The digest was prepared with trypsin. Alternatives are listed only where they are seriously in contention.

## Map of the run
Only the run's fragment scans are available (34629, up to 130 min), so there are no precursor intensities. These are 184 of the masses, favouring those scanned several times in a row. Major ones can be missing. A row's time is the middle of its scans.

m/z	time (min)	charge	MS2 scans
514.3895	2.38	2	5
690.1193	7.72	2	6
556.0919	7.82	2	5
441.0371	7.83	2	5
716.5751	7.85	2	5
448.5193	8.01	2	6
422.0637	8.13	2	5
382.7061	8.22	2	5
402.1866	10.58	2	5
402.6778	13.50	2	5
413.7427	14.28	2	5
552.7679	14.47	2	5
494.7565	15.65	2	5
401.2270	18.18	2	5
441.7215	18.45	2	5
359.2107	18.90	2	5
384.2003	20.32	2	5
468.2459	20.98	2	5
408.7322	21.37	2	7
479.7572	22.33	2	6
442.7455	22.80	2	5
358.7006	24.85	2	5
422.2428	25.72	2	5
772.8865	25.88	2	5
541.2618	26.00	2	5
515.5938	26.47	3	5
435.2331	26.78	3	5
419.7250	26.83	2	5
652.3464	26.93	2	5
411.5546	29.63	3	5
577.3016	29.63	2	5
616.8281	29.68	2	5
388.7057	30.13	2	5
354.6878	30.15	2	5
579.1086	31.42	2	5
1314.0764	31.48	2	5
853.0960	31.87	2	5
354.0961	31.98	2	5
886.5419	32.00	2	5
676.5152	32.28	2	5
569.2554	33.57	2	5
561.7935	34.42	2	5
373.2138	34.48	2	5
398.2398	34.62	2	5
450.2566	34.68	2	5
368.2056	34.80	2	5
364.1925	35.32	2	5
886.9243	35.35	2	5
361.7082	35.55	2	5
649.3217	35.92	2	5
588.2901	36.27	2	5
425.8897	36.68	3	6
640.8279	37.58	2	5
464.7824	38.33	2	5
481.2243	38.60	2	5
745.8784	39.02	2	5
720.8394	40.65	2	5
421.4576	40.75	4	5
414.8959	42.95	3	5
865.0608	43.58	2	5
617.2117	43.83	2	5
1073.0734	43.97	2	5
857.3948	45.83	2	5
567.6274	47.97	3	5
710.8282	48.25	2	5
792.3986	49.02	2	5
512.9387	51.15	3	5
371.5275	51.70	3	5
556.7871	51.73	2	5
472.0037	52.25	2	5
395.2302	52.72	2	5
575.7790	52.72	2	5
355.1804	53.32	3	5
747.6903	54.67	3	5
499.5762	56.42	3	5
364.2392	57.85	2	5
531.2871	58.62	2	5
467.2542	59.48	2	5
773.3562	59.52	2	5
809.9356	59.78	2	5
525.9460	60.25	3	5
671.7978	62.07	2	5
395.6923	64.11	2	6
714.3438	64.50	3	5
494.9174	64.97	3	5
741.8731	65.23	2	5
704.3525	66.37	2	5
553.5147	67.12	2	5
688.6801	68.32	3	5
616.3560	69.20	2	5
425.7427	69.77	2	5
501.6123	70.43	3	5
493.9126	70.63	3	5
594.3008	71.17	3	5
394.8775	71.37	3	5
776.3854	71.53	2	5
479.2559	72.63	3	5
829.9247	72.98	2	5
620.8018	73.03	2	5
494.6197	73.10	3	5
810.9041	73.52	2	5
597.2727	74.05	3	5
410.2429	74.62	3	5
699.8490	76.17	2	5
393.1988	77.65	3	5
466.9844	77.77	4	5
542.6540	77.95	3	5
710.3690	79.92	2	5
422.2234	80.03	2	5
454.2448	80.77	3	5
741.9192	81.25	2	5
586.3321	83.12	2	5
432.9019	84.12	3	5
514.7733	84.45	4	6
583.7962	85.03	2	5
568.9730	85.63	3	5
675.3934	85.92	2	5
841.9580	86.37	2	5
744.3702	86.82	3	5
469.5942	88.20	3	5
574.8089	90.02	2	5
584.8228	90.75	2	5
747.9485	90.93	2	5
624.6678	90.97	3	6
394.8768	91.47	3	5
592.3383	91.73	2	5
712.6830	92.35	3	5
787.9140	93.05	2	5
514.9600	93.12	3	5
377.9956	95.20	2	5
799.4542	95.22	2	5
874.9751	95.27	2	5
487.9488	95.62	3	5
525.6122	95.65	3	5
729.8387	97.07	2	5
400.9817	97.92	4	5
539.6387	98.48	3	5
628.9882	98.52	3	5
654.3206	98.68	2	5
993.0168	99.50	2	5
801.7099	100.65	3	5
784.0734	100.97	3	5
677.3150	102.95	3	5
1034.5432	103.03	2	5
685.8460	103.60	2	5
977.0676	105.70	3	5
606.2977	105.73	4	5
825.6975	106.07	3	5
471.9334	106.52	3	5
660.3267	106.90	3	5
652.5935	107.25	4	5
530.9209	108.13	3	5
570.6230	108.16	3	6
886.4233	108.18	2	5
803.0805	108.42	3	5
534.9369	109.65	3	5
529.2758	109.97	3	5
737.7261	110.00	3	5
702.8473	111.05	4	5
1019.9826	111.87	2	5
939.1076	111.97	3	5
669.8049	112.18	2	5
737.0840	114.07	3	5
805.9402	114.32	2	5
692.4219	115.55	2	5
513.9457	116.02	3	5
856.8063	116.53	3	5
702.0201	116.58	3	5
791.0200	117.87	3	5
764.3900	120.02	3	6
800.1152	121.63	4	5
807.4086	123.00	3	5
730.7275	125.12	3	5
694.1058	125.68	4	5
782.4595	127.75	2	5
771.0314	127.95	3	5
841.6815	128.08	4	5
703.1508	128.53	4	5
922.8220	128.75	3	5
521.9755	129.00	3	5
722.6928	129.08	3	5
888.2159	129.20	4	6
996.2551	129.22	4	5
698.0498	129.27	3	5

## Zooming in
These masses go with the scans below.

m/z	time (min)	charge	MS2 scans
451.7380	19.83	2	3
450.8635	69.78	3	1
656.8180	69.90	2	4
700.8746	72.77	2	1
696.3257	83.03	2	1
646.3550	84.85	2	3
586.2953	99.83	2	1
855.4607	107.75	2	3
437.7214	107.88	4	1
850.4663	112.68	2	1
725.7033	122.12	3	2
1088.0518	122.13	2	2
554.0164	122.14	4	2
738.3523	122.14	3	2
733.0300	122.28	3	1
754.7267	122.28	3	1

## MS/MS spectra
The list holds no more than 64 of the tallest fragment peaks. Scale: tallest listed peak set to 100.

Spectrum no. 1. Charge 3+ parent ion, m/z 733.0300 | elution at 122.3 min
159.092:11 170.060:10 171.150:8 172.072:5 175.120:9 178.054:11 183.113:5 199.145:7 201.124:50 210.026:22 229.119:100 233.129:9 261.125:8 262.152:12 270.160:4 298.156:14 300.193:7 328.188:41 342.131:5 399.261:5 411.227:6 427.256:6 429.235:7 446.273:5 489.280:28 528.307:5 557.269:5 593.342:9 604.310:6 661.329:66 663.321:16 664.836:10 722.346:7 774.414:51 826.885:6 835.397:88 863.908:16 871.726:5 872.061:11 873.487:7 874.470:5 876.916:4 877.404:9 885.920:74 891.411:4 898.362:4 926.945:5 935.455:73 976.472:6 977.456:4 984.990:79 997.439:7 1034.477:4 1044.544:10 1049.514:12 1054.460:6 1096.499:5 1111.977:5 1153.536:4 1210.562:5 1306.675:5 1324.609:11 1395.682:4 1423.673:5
Call: VEVVTPEDYVGNVIGDLNSR with a sodium ion in place of a proton (+21.982 Da); the site is not settled
How sure: 90%
Assigned peaks:
| m/z | ion |
|---|---|
| 229.12 | b2 |
| 835.40 | y15^2 |
| 984.99 | y18^2 |
| 885.92 | y16^2 |
| 935.46 | y17^2 |
| 661.33 | y6 |
| 774.41 | y7 |
| 201.12 | a2 |
| 328.19 | b3 |
| 489.28 | y4 |
| 1049.51 | y19^2 |
| 262.15 | y2 |
| 1324.61 | b12 |
| 1044.54 | y10 |
| 877.40 | y16-17^2 |
| 175.12 | y1 |
| 171.15 | internal-VV-28 |
| 722.35 | y13^2 |
| 429.24 | internal-EVVT |
| 199.15 | internal-VV |
| 873.49 | y8 |
| 300.19 | a3 |
| 604.31 | y5 |
| 427.26 | b4 |
| 976.47 | y18-17^2 |
| 826.89 | y15-17^2 |
| 1423.67 | b13 |
| 1306.68 | y12 |
| 926.95 | y17-17^2 |
| 1210.56 | b11 |
| 172.07 | internal-GN |
| 399.26 | a4 |
| 528.31 | b5 |
| 1395.68 | a13 |
| 876.92 | y16-18^2 |
| 891.41 | b8 |
| 1153.54 | b10 |

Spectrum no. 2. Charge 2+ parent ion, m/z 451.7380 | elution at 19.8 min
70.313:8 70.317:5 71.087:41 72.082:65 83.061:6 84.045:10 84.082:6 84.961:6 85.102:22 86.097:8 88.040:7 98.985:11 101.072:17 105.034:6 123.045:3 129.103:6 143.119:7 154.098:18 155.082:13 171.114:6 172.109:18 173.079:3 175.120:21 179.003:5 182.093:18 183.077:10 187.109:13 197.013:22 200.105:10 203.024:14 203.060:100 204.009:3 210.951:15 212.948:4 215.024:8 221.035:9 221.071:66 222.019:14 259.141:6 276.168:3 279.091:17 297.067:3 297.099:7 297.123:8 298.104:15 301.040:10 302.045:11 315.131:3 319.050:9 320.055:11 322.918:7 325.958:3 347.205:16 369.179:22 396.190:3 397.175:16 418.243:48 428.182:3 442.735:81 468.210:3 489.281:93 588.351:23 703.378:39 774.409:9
Call: QADVAAATR
How sure: 99%
Assigned peaks:
| m/z | ion |
|---|---|
| 489.28 | y5 |
| 442.74 | prec-18^2 |
| 72.08 | immonium V |
| 418.24 | y4 |
| 703.38 | y7 |
| 588.35 | y6 |
| 175.12 | y1 |
| 182.09 | b2-18 |
| 172.11 | a2 |
| 101.07 | a1 |
| 347.21 | y3 |
| 397.18 | b4-17 |
| 298.10 | b3-17 |
| 200.11 | b2 |
| 183.08 | b2-17 |
| 84.05 | immonium Q-17 |
| 774.41 | y8 |
| 297.12 | b3-18 |
| 88.04 | immonium D |
| 143.12 | internal-VA-28 |
| 259.14 | y2-17 |
| 171.11 | internal-VA |
| 468.21 | b5-17 |
| 315.13 | b3 |
| 396.19 | b4-18 |
| 276.17 | y2 |

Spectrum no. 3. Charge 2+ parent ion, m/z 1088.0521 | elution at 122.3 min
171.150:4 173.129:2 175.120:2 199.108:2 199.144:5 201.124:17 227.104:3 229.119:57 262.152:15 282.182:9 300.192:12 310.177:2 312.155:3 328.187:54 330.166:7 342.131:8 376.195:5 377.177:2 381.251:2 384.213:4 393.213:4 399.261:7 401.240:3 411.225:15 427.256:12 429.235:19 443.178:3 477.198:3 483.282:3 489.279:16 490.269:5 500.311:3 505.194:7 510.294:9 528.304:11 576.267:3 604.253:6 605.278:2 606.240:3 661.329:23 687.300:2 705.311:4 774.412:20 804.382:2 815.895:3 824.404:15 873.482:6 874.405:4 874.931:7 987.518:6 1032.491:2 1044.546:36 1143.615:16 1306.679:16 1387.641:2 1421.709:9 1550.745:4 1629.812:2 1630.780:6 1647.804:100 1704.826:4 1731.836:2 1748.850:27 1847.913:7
Against scan 1, the neutral mass is about 21.98 Da lighter. Shared peaks include that scan's y1, y2, y4, y6, y7, y8, y10 and y12. Moved by the same mass, divided by the ion's charge: that scan's y15^2 to 824.40, y16^2 to 874.93.
Call: VEVVTPEDYVGNVIGDLNSR
How sure: 99%
Assigned peaks:
| m/z | ion |
|---|---|
| 1647.80 | y15 |
| 229.12 | b2 |
| 328.19 | b3 |
| 1044.55 | y10 |
| 1748.85 | y16 |
| 661.33 | y6 |
| 774.41 | y7 |
| 429.24 | internal-EVVT |
| 201.12 | a2 |
| 1306.68 | y12 |
| 489.28 | y4 |
| 1143.62 | y11 |
| 824.40 | y15^2 |
| 262.15 | y2 |
| 427.26 | b4 |
| 300.19 | a3 |
| 528.30 | b5 |
| 510.29 | b5-18 |
| 1421.71 | y13 |
| 342.13 | internal-PED |
| 399.26 | a4 |
| 505.19 | internal-PEDY |
| 874.93 | y16^2 |
| 1847.91 | y17 |
| 987.52 | y9 |
| 873.48 | y8 |
| 1630.78 | y15-17 |
| 199.14 | internal-VV |
| 376.20 | y3 |
| 171.15 | internal-VV-28 |
| 1550.75 | y14 |
| 227.10 | internal-PE |
| 443.18 | internal-TPED |
| 815.90 | y15-17^2 |
| 500.31 | a5 |
| 1731.84 | y16-17 |
| 199.11 | internal-TP |
| 175.12 | y1 |
| 1032.49 | b9 |
| 310.18 | b3-18 |

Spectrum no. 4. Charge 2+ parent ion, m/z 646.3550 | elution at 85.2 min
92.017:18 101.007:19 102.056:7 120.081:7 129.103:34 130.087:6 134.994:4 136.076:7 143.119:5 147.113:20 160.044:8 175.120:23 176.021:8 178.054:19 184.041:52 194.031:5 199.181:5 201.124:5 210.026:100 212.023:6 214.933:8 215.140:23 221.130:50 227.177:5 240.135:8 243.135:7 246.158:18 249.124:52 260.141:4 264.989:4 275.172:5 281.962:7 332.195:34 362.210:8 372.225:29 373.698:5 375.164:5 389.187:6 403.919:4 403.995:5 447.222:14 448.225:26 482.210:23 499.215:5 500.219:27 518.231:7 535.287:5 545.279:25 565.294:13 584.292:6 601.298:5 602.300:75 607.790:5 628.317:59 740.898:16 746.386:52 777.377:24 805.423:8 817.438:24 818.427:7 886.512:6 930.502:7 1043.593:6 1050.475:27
Call: TFILAPNYPAGK
How sure: 99%
Assigned peaks:
| m/z | ion |
|---|---|
| 249.12 | b2 |
| 746.39 | y7 |
| 221.13 | a2 |
| 129.10 | y1-18 |
| 372.23 | y4 |
| 147.11 | y1 |
| 362.21 | b3 |
| 930.50 | y9 |
| 120.08 | immonium F |
| 136.08 | immonium Y |
| 1043.59 | y10 |
| 130.09 | y1-17 |
| 275.17 | y3 |
| 535.29 | y5 |
| 373.70 | y7^2 |

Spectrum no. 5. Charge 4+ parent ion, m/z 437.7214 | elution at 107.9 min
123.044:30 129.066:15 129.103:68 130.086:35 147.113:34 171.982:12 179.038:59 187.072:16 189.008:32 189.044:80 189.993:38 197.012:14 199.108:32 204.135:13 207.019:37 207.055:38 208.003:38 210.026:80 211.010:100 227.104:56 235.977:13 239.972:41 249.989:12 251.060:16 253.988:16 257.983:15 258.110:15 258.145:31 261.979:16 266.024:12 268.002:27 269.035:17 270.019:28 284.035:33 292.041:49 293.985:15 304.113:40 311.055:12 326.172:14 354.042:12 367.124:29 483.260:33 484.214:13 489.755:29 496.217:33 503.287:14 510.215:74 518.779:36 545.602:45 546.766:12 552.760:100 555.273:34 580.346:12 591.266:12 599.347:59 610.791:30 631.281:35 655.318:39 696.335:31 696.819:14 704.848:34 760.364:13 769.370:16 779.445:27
Call: no peptide assigned

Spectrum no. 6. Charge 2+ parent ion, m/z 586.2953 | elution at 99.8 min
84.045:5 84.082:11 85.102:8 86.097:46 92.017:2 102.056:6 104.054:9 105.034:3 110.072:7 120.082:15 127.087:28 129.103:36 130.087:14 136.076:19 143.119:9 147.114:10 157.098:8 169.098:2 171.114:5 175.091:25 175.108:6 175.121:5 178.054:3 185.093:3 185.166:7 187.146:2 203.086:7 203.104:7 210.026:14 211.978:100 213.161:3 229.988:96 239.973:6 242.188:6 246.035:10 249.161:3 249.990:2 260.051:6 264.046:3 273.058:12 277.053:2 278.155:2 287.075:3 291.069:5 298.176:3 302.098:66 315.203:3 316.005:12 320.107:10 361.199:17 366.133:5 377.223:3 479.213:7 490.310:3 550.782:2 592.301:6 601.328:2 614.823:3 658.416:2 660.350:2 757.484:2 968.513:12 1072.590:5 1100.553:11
Call: AMSDYIIVMK picked at isotope +1
How sure: 50%
Assigned peaks:
| m/z | ion |
|---|---|
| 86.10 | immonium L/I |
| 129.10 | y1-18 |
| 175.09 | a2 |
| 136.08 | immonium Y |
| 130.09 | y1-17 |
| 968.51 | y8 |
| 84.08 | immonium K-17 |
| 147.11 | y1 |
| 104.05 | immonium M |
| 203.09 | b2 |
| 377.22 | y3 |
| 490.31 | y4 |
| 278.16 | y2 |

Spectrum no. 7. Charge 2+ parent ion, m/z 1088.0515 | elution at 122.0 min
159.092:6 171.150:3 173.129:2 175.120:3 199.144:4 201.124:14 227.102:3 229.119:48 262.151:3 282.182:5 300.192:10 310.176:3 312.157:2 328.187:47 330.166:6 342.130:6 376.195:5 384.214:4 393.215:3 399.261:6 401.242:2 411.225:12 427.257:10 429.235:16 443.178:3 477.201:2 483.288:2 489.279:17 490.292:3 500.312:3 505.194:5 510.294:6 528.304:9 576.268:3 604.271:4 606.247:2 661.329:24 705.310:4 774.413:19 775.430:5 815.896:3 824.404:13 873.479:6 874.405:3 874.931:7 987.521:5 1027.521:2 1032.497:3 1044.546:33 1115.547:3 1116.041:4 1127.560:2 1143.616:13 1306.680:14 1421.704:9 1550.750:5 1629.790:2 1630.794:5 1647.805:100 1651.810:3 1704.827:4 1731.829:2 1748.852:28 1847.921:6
The same precursor as scan 3 and at about the same time. Shared peaks include that scan's y12, y13, y14, y15, y15^2, y16, y16^2 and y17.
Call: VEVVTPEDYVGNVIGDLNSR
How sure: 99%
Assigned peaks:
| m/z | ion |
|---|---|
| 1647.81 | y15 |
| 229.12 | b2 |
| 328.19 | b3 |
| 1044.55 | y10 |
| 1748.85 | y16 |
| 661.33 | y6 |
| 774.41 | y7 |
| 489.28 | y4 |
| 429.24 | internal-EVVT |
| 1306.68 | y12 |
| 201.12 | a2 |
| 1143.62 | y11 |
| 824.40 | y15^2 |
| 427.26 | b4 |
| 300.19 | a3 |
| 528.30 | b5 |
| 1421.70 | y13 |
| 874.93 | y16^2 |
| 510.29 | b5-18 |
| 342.13 | internal-PED |
| 399.26 | a4 |
| 1847.92 | y17 |
| 873.48 | y8 |
| 987.52 | y9 |
| 505.19 | internal-PEDY |
| 376.20 | y3 |
| 1550.75 | y14 |
| 199.14 | internal-VV |
| 171.15 | internal-VV-28 |
| 443.18 | internal-TPED |
| 262.15 | y2 |
| 175.12 | y1 |
| 227.10 | internal-PE |
| 815.90 | y15-17^2 |
| 500.31 | a5 |
| 1032.50 | b9 |
| 310.18 | b3-18 |
| 1629.79 | y15-18 |
| 1731.83 | y16-17 |
| 1027.52 | y10-17 |

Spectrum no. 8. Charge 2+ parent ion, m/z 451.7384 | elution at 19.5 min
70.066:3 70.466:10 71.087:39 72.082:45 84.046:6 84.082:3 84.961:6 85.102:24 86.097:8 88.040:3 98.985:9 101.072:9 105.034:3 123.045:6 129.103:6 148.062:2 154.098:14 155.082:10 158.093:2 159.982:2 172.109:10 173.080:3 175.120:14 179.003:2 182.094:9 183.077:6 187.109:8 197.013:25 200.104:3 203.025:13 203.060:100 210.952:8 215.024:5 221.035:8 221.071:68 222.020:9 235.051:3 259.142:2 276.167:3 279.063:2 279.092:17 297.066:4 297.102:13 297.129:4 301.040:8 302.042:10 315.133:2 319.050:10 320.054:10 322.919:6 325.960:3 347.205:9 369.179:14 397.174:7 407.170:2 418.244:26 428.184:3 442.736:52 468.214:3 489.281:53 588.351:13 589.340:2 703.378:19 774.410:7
The same precursor as scan 2 and at about the same time. The peaks in common include scan 2's y1, y2, y3, y4, y5, y6, y7 and y8.
Call: QADVAAATR
How sure: 99%
Assigned peaks:
| m/z | ion |
|---|---|
| 489.28 | y5 |
| 442.74 | prec-18^2 |
| 72.08 | immonium V |
| 418.24 | y4 |
| 703.38 | y7 |
| 175.12 | y1 |
| 588.35 | y6 |
| 172.11 | a2 |
| 182.09 | b2-18 |
| 101.07 | a1 |
| 347.21 | y3 |
| 774.41 | y8 |
| 397.17 | b4-17 |
| 183.08 | b2-17 |
| 84.05 | immonium Q-17 |
| 276.17 | y2 |
| 200.10 | b2 |
| 88.04 | immonium D |
| 468.21 | b5-17 |
| 259.14 | y2-17 |
| 158.09 | y1-17 |
| 315.13 | b3 |

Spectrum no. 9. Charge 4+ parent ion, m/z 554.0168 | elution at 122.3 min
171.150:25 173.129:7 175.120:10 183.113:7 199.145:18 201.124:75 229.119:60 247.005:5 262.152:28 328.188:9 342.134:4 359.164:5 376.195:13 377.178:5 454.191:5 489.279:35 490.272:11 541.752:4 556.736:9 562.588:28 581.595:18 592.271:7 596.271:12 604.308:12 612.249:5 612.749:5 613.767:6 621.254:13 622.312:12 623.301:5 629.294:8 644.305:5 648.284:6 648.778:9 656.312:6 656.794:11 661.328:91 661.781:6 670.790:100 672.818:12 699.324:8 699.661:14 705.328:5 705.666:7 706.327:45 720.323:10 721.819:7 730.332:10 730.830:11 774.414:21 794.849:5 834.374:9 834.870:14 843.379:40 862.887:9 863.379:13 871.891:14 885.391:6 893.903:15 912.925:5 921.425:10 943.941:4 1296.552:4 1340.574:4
Call: unassigned

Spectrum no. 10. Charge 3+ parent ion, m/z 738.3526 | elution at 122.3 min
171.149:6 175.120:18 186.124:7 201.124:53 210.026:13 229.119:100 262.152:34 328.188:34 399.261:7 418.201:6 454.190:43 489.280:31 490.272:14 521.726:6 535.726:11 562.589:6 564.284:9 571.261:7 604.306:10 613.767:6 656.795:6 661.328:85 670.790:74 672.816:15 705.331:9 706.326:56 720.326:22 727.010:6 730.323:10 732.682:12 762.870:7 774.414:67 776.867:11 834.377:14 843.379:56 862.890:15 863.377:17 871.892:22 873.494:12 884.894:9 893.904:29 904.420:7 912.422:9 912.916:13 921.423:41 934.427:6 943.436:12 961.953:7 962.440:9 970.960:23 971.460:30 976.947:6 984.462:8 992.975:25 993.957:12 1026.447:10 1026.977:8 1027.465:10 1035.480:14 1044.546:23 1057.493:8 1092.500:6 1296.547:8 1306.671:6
Relative to scan 3, the neutral mass is about 37.95 Da heavier. Recurring here: scan 3's b3, y1, y2, y4, y6, y7, y10 and y12. Moved by the same mass, divided by the ion's charge: scan 3's y15^2 to 843.38, y16^2 to 893.90.
Call: VEVVTPEDYVGNVIGDLNSR and a calcium ion in place of two protons (+37.947 Da), position not fixed by the fragments
How sure: 90%
Assigned peaks:
| m/z | ion |
|---|---|
| 229.12 | b2 |
| 661.33 | y6 |
| 774.41 | y7 |
| 843.38 | y15^2 |
| 201.12 | a2 |
| 262.15 | y2 |
| 328.19 | b3 |
| 489.28 | y4 |
| 893.90 | y16^2 |
| 992.98 | y18^2 |
| 1044.55 | y10 |
| 175.12 | y1 |
| 834.38 | y15-18^2 |
| 732.68 | prec-17^3 |
| 943.44 | y17^2 |
| 604.31 | y5 |
| 884.89 | y16-18^2 |
| 705.33 | y19^3 |
| 1057.49 | y19^2 |
| 984.46 | y18-17^2 |
| 934.43 | y17-18^2 |
| 1306.67 | y12 |

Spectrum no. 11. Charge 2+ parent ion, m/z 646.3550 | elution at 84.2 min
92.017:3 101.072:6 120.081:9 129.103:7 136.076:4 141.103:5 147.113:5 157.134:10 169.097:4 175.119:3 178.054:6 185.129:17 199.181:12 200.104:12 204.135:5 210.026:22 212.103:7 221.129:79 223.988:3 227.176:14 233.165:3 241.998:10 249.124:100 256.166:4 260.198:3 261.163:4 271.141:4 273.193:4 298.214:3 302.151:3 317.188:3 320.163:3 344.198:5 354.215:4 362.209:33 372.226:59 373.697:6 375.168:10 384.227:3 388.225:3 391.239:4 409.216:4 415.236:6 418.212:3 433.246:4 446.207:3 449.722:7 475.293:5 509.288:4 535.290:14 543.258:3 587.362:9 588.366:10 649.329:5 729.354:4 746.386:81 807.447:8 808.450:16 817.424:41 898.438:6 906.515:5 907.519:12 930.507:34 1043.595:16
The same precursor as scan 4. Recurring here: scan 4's b3, y1, y4, y5, y7, y7^2, y9 and y10.
Call: TFILAPNYPAGK
How sure: 99%
Assigned peaks:
| m/z | ion |
|---|---|
| 249.12 | b2 |
| 746.39 | y7 |
| 221.13 | a2 |
| 372.23 | y4 |
| 817.42 | y8 |
| 930.51 | y9 |
| 362.21 | b3 |
| 1043.60 | y10 |
| 227.18 | internal-IL |
| 535.29 | y5 |
| 199.18 | internal-IL-28 |
| 375.17 | internal-PNY |
| 120.08 | immonium F |
| 129.10 | y1-18 |
| 212.10 | internal-PN |
| 373.70 | y7^2 |
| 204.14 | y2 |
| 141.10 | internal-AP-28 |
| 147.11 | y1 |
| 649.33 | y6 |
| 344.20 | b3-18 |
| 475.29 | b4 |
| 136.08 | immonium Y |
| 409.22 | y8^2 |
| 354.22 | y4-18 |
| 261.16 | internal-FI |
| 729.35 | y7-17 |
| 169.10 | internal-AP |
| 233.17 | internal-FI-28 |
| 298.21 | internal-ILA |
| 446.21 | internal-APNY |
| 543.26 | internal-PNYPA |
Further peaks fit a co-eluting peptide: LAAQVGYPVMLK (2+, m/z 645.37): b2 185.13, b3 256.17, y2 260.20, b4 384.23, y3 391.24, y5 587.36, y7 807.45, y8 906.52

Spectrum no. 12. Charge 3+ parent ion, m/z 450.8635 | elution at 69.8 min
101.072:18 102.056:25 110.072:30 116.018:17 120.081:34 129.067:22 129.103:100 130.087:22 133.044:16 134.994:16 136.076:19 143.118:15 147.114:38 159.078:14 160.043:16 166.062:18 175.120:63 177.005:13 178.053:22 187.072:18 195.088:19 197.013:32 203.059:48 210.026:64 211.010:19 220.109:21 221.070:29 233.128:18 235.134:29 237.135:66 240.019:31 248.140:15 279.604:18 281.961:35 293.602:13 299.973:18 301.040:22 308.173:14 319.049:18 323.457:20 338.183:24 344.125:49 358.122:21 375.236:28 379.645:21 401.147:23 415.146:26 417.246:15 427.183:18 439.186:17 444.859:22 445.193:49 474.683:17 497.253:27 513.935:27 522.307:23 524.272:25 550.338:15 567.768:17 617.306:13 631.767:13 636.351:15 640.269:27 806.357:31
Call: AGSGFQENFTVR with a calcium ion in place of two protons (+37.947 Da) (unlocalised)
How sure: 75%
Assigned peaks:
| m/z | ion |
|---|---|
| 175.12 | y1 |
| 445.19 | prec-17^3 |
| 120.08 | immonium F |
| 375.24 | y3 |
| 640.27 | y11^2 |
| 522.31 | y4 |
| 444.86 | prec-18^3 |
| 129.07 | b2 |
| 101.07 | a2 |
| 427.18 | y11^3 |
| 636.35 | y5 |
| 631.77 | y11-17^2 |

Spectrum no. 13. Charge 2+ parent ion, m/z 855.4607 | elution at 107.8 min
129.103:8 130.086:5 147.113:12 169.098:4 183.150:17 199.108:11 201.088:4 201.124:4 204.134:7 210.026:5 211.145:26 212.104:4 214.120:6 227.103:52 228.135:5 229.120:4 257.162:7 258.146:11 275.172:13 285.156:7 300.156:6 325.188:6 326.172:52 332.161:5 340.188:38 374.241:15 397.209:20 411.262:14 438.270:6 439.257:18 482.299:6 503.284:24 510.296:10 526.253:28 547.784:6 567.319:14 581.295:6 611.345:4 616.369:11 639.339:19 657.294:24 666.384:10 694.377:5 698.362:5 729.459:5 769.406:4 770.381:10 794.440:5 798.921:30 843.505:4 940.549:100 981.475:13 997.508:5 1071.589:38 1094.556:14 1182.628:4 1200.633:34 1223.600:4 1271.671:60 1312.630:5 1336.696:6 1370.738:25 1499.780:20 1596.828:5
Call: IPEVAEMPNLIEVQK
How sure: 99%
Assigned peaks:
| m/z | ion |
|---|---|
| 940.55 | y8 |
| 1271.67 | y11 |
| 326.17 | internal-PEV |
| 227.10 | internal-PE |
| 340.19 | b3 |
| 1071.59 | y9 |
| 1200.63 | y10 |
| 798.92 | y14^2 |
| 526.25 | internal-PEVAE |
| 211.15 | b2 |
| 1370.74 | y12 |
| 657.29 | internal-PEVAEM |
| 503.28 | y4 |
| 397.21 | internal-PEVA |
| 1499.78 | y13 |
| 639.34 | b6 |
| 439.26 | b4 |
| 183.15 | a2 |
| 374.24 | y3 |
| 411.26 | a4 |
| 567.32 | internal-PNLIE |
| 1094.56 | b10 |
| 981.48 | b9 |
| 275.17 | y2 |
| 147.11 | y1 |
| 258.15 | y2-17 |
| 616.37 | y5 |
| 199.11 | internal-PE-28 |
| 666.38 | internal-PNLIEV |
| 770.38 | b7 |
| 510.30 | b5 |
| 129.10 | y1-18 |
| 257.16 | y2-18 |
| 438.27 | internal-PNLI |
| 482.30 | a5 |
| 300.16 | internal-EVA |
| 325.19 | internal-PNL |
| 1336.70 | b12 |
| 729.46 | y6 |
| 1596.83 | y14 |
| 228.14 | internal-NL |
| 130.09 | y1-17 |
| 212.10 | internal-PN |
| 229.12 | internal-EV |
| 611.35 | a6 |
| 201.12 | internal-EV-28 |
| 1182.63 | y10-18 |
| 201.09 | internal-AE |

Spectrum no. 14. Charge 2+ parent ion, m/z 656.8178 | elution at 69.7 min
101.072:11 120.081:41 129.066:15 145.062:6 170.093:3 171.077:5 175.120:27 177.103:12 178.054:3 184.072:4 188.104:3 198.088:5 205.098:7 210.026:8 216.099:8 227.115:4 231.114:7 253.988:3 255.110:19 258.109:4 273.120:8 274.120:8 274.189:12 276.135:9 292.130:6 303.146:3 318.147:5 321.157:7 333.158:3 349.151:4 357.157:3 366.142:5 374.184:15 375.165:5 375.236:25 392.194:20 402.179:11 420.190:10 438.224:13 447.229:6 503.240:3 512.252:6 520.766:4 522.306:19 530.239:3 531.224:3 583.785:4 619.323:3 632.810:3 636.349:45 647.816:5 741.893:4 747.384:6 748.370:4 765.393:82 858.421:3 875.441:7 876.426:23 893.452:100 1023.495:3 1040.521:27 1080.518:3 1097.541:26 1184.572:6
Call: AGSGFQENFTVR
How sure: 99%
Assigned peaks:
| m/z | ion |
|---|---|
| 893.45 | y7 |
| 765.39 | y6 |
| 636.35 | y5 |
| 120.08 | immonium F |
| 175.12 | y1 |
| 1040.52 | y8 |
| 1097.54 | y9 |
| 375.24 | y3 |
| 876.43 | y7-17 |
| 392.19 | a5 |
| 255.11 | b4-18 |
| 522.31 | y4 |
| 129.07 | b2 |
| 438.22 | y7-18^2 |
| 177.10 | internal-GF-28 |
| 274.19 | y2 |
| 101.07 | a2 |
| 402.18 | b5-18 |
| 420.19 | b5 |
| 276.14 | internal-FQ |
| 274.12 | internal-SGF-18 |
| 216.10 | b3 |
| 273.12 | b4 |
| 205.10 | internal-GF |
| 875.44 | y7-18 |
| 447.23 | y7^2 |
| 1184.57 | y10 |
| 145.06 | internal-GS |
| 512.25 | y8-17^2 |
| 292.13 | internal-SGF |
| 747.38 | y6-18 |
| 647.82 | prec-18^2 |
| 198.09 | b3-18 |
| 520.77 | y8^2 |
| 748.37 | y6-17 |
| 583.79 | y10-18^2 |
| 349.15 | internal-GSGF |
| 258.11 | internal-QE |
| 333.16 | internal-GFQ |
| 1080.52 | y9-17 |
| 530.24 | b6-18 |
| 531.22 | b6-17 |
| 188.10 | a3 |
| 619.32 | y5-17 |
| 1023.50 | y8-17 |

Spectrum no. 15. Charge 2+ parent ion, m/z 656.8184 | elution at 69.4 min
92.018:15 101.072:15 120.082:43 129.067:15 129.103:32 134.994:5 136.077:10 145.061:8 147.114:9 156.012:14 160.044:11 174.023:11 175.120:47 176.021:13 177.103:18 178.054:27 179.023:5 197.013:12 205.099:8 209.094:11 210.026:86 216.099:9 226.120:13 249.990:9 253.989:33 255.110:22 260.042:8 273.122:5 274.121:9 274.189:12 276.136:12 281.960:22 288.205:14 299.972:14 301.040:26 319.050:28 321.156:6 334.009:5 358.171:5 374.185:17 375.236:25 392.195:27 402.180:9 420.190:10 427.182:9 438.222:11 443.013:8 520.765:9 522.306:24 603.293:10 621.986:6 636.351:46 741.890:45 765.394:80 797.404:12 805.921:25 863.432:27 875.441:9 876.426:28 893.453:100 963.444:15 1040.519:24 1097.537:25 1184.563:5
Same precursor as scan 14 and at about the same time. The peaks in common include scan 14's y3, y4, y5, y6, y7, y8, y8^2 and y9.
Call: AGSGFQENFTVR
How sure: 99%
Assigned peaks:
| m/z | ion |
|---|---|
| 893.45 | y7 |
| 765.39 | y6 |
| 175.12 | y1 |
| 636.35 | y5 |
| 120.08 | immonium F |
| 876.43 | y7-17 |
| 392.20 | a5 |
| 375.24 | y3 |
| 1097.54 | y9 |
| 1040.52 | y8 |
| 522.31 | y4 |
| 255.11 | b4-18 |
| 177.10 | internal-GF-28 |
| 129.07 | b2 |
| 101.07 | a2 |
| 276.14 | internal-FQ |
| 274.19 | y2 |
| 438.22 | y7-18^2 |
| 420.19 | b5 |
| 216.10 | b3 |
| 875.44 | y7-18 |
| 520.77 | y8^2 |
| 402.18 | b5-18 |
| 205.10 | internal-GF |
| 145.06 | internal-GS |
| 273.12 | b4 |

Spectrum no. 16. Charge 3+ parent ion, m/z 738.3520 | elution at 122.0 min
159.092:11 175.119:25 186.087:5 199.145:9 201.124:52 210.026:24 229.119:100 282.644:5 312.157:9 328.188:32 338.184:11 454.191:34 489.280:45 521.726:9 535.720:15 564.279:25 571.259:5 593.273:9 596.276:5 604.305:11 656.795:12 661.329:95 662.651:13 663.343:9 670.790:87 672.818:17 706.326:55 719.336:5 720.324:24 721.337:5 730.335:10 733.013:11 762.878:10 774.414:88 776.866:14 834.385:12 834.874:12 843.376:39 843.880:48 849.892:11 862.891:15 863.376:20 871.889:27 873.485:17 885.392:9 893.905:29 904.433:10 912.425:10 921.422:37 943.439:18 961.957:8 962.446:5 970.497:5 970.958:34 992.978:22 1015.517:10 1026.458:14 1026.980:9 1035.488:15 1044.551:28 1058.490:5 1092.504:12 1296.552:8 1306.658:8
The same precursor as scan 10 and at about the same time. The peaks in common include that scan's y5, y6, y7, y10, y15^2, y16^2, y17^2 and y18^2.
Call: VEVVTPEDYVGNVIGDLNSR plus a calcium ion in place of two protons (+37.947 Da), site not determined
How sure: 90%
Assigned peaks:
| m/z | ion |
|---|---|
| 229.12 | b2 |
| 661.33 | y6 |
| 774.41 | y7 |
| 201.12 | a2 |
| 843.88 | y15^2 isotope |
| 489.28 | y4 |
| 843.38 | y15^2 |
| 328.19 | b3 |
| 893.91 | y16^2 |
| 1044.55 | y10 |
| 175.12 | y1 |
| 992.98 | y18^2 |
| 943.44 | y17^2 |
| 873.49 | y8 |
| 834.39 | y15-18^2 |
| 834.87 | y15-17^2 |
| 604.31 | y5 |
| 730.34 | y13^2 |
| 885.39 | y16-17^2 |
| 199.15 | internal-VV |
| 970.50 | y9-17 |

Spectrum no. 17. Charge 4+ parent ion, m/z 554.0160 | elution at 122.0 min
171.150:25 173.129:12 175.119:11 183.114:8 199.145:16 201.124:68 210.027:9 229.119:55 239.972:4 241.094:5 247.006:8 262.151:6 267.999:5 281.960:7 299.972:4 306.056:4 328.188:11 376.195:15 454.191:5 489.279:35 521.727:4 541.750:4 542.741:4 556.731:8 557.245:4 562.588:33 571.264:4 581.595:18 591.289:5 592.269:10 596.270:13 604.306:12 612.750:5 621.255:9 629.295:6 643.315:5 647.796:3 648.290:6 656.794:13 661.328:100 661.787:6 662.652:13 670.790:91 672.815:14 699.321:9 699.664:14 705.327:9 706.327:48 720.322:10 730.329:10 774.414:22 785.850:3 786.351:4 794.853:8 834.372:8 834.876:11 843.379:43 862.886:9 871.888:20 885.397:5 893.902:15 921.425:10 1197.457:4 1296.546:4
Same neutral mass and time as scan 10, whose y2, y4, y5, y6, y7, y15^2, y16^2 and y19^3 recur. So it is probably the same peptide, although on its own this scan gives no match.
Call: none found

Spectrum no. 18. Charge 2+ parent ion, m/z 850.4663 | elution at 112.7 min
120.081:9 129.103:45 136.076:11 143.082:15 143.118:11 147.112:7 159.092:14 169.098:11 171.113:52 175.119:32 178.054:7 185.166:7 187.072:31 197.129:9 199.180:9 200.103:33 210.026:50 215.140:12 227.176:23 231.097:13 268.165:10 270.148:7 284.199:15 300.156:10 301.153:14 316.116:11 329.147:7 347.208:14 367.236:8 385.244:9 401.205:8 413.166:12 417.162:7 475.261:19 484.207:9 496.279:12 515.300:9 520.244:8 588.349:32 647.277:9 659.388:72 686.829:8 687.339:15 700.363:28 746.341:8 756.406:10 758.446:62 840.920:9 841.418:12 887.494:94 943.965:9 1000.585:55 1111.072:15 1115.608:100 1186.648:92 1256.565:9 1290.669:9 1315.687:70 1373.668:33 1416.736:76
Call: VALTEADLEVALQTAR
How sure: 99%
Assigned peaks:
| m/z | ion |
|---|---|
| 1115.61 | y10 |
| 887.49 | y8 |
| 1186.65 | y11 |
| 1416.74 | y13 |
| 659.39 | y6 |
| 1315.69 | y12 |
| 758.45 | y7 |
| 1000.59 | y9 |
| 171.11 | b2 |
| 588.35 | y5 |
| 175.12 | y1 |
| 187.07 | internal-AD |
| 700.36 | b7 |
| 475.26 | y4 |
| 284.20 | b3 |
| 347.21 | y3 |
| 301.15 | internal-QTA |
| 231.10 | internal-TE |
| 215.14 | internal-LT |
| 496.28 | b5-18 |
| 143.12 | a2 |
| 316.12 | internal-EAD |
| 756.41 | y14-18^2 |
| 300.16 | internal-ADL |
| 385.24 | b4 |
| 197.13 | internal-LT-18 |
| 367.24 | b4-18 |
| 417.16 | internal-TEAD |

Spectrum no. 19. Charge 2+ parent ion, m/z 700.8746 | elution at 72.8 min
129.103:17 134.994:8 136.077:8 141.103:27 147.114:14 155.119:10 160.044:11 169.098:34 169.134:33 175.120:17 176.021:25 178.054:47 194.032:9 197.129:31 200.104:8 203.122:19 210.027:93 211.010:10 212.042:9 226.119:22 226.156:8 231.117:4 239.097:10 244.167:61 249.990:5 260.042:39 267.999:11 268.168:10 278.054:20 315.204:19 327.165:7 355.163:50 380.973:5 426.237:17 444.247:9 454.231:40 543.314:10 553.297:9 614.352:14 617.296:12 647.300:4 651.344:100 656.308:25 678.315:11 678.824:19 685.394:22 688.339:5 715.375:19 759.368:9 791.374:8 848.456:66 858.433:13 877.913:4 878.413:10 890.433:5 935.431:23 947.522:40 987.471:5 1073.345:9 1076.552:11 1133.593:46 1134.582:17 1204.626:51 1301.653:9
Call: VPAGEVYAAVEAPK
How sure: 99%
Assigned peaks:
| m/z | ion |
|---|---|
| 651.34 | y13^2 |
| 848.46 | y8 |
| 244.17 | y2 |
| 1204.63 | y12 |
| 355.16 | internal-PAGE |
| 1133.59 | y11 |
| 947.52 | y9 |
| 454.23 | b5 |
| 169.10 | internal-PA |
| 169.13 | a2 |
| 197.13 | b2 |
| 141.10 | internal-PA-28 |
| 226.12 | internal-PAG |
| 685.39 | y7 |
| 315.20 | y3 |
| 426.24 | y4-18 |
| 129.10 | y1-18 |
| 147.11 | y1 |
| 614.35 | y6 |
| 858.43 | b9 |
| 617.30 | internal-PAGEVY |
| 268.17 | b3 |
| 543.31 | y5 |
| 444.25 | y4 |
| 553.30 | b6 |
| 226.16 | y2-18 |
| 136.08 | immonium Y |

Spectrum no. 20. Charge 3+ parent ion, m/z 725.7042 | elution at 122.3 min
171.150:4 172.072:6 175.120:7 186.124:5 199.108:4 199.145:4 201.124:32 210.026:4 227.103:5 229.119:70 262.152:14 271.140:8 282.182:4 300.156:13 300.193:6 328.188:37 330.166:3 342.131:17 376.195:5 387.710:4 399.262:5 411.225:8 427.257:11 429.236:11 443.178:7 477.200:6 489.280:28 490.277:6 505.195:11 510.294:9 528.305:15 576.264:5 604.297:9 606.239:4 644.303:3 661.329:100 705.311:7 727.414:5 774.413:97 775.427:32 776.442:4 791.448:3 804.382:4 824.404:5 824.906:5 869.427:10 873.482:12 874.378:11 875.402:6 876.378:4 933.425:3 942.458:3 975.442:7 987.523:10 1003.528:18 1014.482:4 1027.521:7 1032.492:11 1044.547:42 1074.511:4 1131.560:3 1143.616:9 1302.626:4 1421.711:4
The same neutral mass as scan 3, in a different charge state and at about the same time. The peaks in common include that scan's y6, y7, y8, y9, y10, y11, y13 and y15^2.
Call: VEVVTPEDYVGNVIGDLNSR
How sure: 99%
Assigned peaks:
| m/z | ion |
|---|---|
| 661.33 | y6 |
| 774.41 | y7 |
| 229.12 | b2 |
| 1044.55 | y10 |
| 328.19 | b3 |
| 201.12 | a2 |
| 489.28 | y4 |
| 342.13 | internal-PED |
| 528.31 | b5 |
| 262.15 | y2 |
| 873.48 | y8 |
| 505.20 | internal-PEDY |
| 429.24 | internal-EVVT |
| 1032.49 | b9 |
| 427.26 | b4 |
| 987.52 | y9 |
| 869.43 | b8 |
| 1143.62 | y11 |
| 510.29 | b5-18 |
| 271.14 | internal-VGN |
| 443.18 | internal-TPED |
| 175.12 | y1 |
| 1027.52 | y10-17 |
| 300.19 | a3 |
| 172.07 | internal-GN |
| 824.91 | y15^2 isotope |
| 376.20 | y3 |
| 227.10 | internal-PE |
| 399.26 | a4 |
| 824.40 | y15^2 |
| 199.15 | internal-VV |
| 1302.63 | b12 |
| 199.11 | internal-TP |
| 171.15 | internal-VV-28 |
| 387.71 | y7^2 |
| 1014.48 | b9-18 |
| 1421.71 | y13 |
| 644.30 | y6-17 |
| 1131.56 | b10 |

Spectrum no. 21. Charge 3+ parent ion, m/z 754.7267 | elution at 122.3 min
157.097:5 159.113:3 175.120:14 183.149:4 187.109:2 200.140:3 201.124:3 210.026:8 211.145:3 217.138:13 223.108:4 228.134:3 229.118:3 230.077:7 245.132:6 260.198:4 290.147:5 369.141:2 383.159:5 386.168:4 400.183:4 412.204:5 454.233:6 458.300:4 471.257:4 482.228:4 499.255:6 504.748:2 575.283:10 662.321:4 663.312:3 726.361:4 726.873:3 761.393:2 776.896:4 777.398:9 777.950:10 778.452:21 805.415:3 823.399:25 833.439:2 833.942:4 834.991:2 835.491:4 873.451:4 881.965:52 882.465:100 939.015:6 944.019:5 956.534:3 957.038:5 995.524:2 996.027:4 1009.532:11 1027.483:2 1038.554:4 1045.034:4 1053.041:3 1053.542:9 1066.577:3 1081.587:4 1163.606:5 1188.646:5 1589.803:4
Call: GVDNLPLTFIFTRPDGVEDR picked at isotope +1
How sure: 99%
Assigned peaks:
| m/z | ion |
|---|---|
| 882.47 | y15^2 isotope |
| 881.97 | y15^2 |
| 175.12 | y1 |
| 575.28 | y5 |
| 1053.54 | y18^2 isotope |
| 777.40 | y13^2 isotope |
| 499.26 | b5 |
| 290.15 | y2 |
| 157.10 | b2 |
| 726.36 | y12^2 |
| 833.94 | y14^2 isotope |
| 996.03 | y17^2 isotope |
| 482.23 | b5-17 |
| 776.90 | y13^2 |
| 386.17 | b4 |
| 471.26 | a5 |
| 873.45 | y15-17^2 |
| 1053.04 | y18^2 |
| 1027.48 | y9-17 |
| 369.14 | b4-17 |
| 833.44 | y14^2 |
| 995.52 | y17^2 |

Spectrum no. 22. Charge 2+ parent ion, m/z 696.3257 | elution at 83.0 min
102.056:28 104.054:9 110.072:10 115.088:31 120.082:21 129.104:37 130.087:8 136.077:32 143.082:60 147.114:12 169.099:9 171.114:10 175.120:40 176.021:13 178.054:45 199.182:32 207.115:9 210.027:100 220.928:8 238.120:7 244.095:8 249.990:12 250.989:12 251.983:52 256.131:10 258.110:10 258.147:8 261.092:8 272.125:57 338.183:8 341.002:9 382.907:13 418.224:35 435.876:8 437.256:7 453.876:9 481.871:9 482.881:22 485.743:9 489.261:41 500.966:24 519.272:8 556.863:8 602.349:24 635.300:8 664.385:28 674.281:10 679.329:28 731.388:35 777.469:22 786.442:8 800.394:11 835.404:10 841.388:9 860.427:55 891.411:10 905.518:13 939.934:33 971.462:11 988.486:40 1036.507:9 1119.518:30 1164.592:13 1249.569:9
Call: AAEMQEEIAGWR picked at isotope +1
How sure: 99%
Assigned peaks:
| m/z | ion |
|---|---|
| 143.08 | b2 |
| 272.13 | b3 |
| 860.43 | y7 |
| 489.26 | y4 |
| 988.49 | y8 |
| 175.12 | y1 |
| 418.22 | y3 |
| 731.39 | y6 |
| 115.09 | a2 |
| 1119.52 | y9 |
| 102.06 | immonium E |
| 602.35 | y5 |
| 971.46 | y8-17 |
| 485.74 | y8-18^2 |
| 104.05 | immonium M |

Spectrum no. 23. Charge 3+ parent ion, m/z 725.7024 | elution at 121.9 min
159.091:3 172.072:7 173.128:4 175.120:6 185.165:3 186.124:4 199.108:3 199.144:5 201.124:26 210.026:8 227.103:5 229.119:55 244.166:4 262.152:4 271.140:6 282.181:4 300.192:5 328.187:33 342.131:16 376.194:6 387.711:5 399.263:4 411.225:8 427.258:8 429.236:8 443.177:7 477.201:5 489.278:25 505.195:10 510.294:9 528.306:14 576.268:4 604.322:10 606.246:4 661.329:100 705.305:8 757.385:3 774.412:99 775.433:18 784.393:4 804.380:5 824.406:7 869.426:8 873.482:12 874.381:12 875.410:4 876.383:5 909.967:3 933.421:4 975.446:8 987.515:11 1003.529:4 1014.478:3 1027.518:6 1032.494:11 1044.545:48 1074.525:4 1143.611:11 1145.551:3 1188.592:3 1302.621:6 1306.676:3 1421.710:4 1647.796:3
The same neutral mass as scan 7, in a different charge state and at about the same time. Recurring here: that scan's y8, y9, y10, y11, y12, y13, y15 and y15^2.
Call: VEVVTPEDYVGNVIGDLNSR
How sure: 99%
Assigned peaks:
| m/z | ion |
|---|---|
| 661.33 | y6 |
| 774.41 | y7 |
| 229.12 | b2 |
| 1044.55 | y10 |
| 328.19 | b3 |
| 201.12 | a2 |
| 489.28 | y4 |
| 342.13 | internal-PED |
| 528.31 | b5 |
| 873.48 | y8 |
| 987.52 | y9 |
| 1032.49 | b9 |
| 1143.61 | y11 |
| 505.20 | internal-PEDY |
| 510.29 | b5-18 |
| 429.24 | internal-EVVT |
| 427.26 | b4 |
| 869.43 | b8 |
| 172.07 | internal-GN |
| 443.18 | internal-TPED |
| 824.41 | y15^2 |
| 376.19 | y3 |
| 271.14 | internal-VGN |
| 175.12 | y1 |
| 1302.62 | b12 |
| 1027.52 | y10-17 |
| 387.71 | y7^2 |
| 227.10 | internal-PE |
| 300.19 | a3 |
| 199.14 | internal-VV |
| 262.15 | y2 |
| 399.26 | a4 |
| 1421.71 | y13 |
| 757.39 | y7-17 |
| 1188.59 | b11 |
| 1306.68 | y12 |
| 199.11 | internal-TP |
| 1014.48 | b9-18 |
| 1647.80 | y15 |

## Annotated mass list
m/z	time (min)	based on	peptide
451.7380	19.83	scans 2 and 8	QADVAAATR
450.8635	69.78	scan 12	AGSGFQENFTVR + a calcium ion in place of two protons (+37.947 Da) (site open) (uncertain)
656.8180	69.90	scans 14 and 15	AGSGFQENFTVR
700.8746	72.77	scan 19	VPAGEVYAAVEAPK
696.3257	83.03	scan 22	AAEMQEEIAGWR picked at isotope +1
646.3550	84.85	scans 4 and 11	TFILAPNYPAGK
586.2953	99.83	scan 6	AMSDYIIVMK picked at isotope +1 (uncertain)
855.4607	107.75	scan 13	IPEVAEMPNLIEVQK
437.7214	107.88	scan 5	no label
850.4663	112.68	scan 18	VALTEADLEVALQTAR
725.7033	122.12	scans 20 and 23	VEVVTPEDYVGNVIGDLNSR
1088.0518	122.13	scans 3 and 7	VEVVTPEDYVGNVIGDLNSR
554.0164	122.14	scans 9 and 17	no label
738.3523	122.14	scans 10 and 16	VEVVTPEDYVGNVIGDLNSR with a calcium ion in place of two protons (+37.947 Da); the site is not settled
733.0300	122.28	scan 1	VEVVTPEDYVGNVIGDLNSR and a sodium ion in place of a proton (+21.982 Da), position not fixed by the fragments
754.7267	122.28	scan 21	GVDNLPLTFIFTRPDGVEDR picked at isotope +1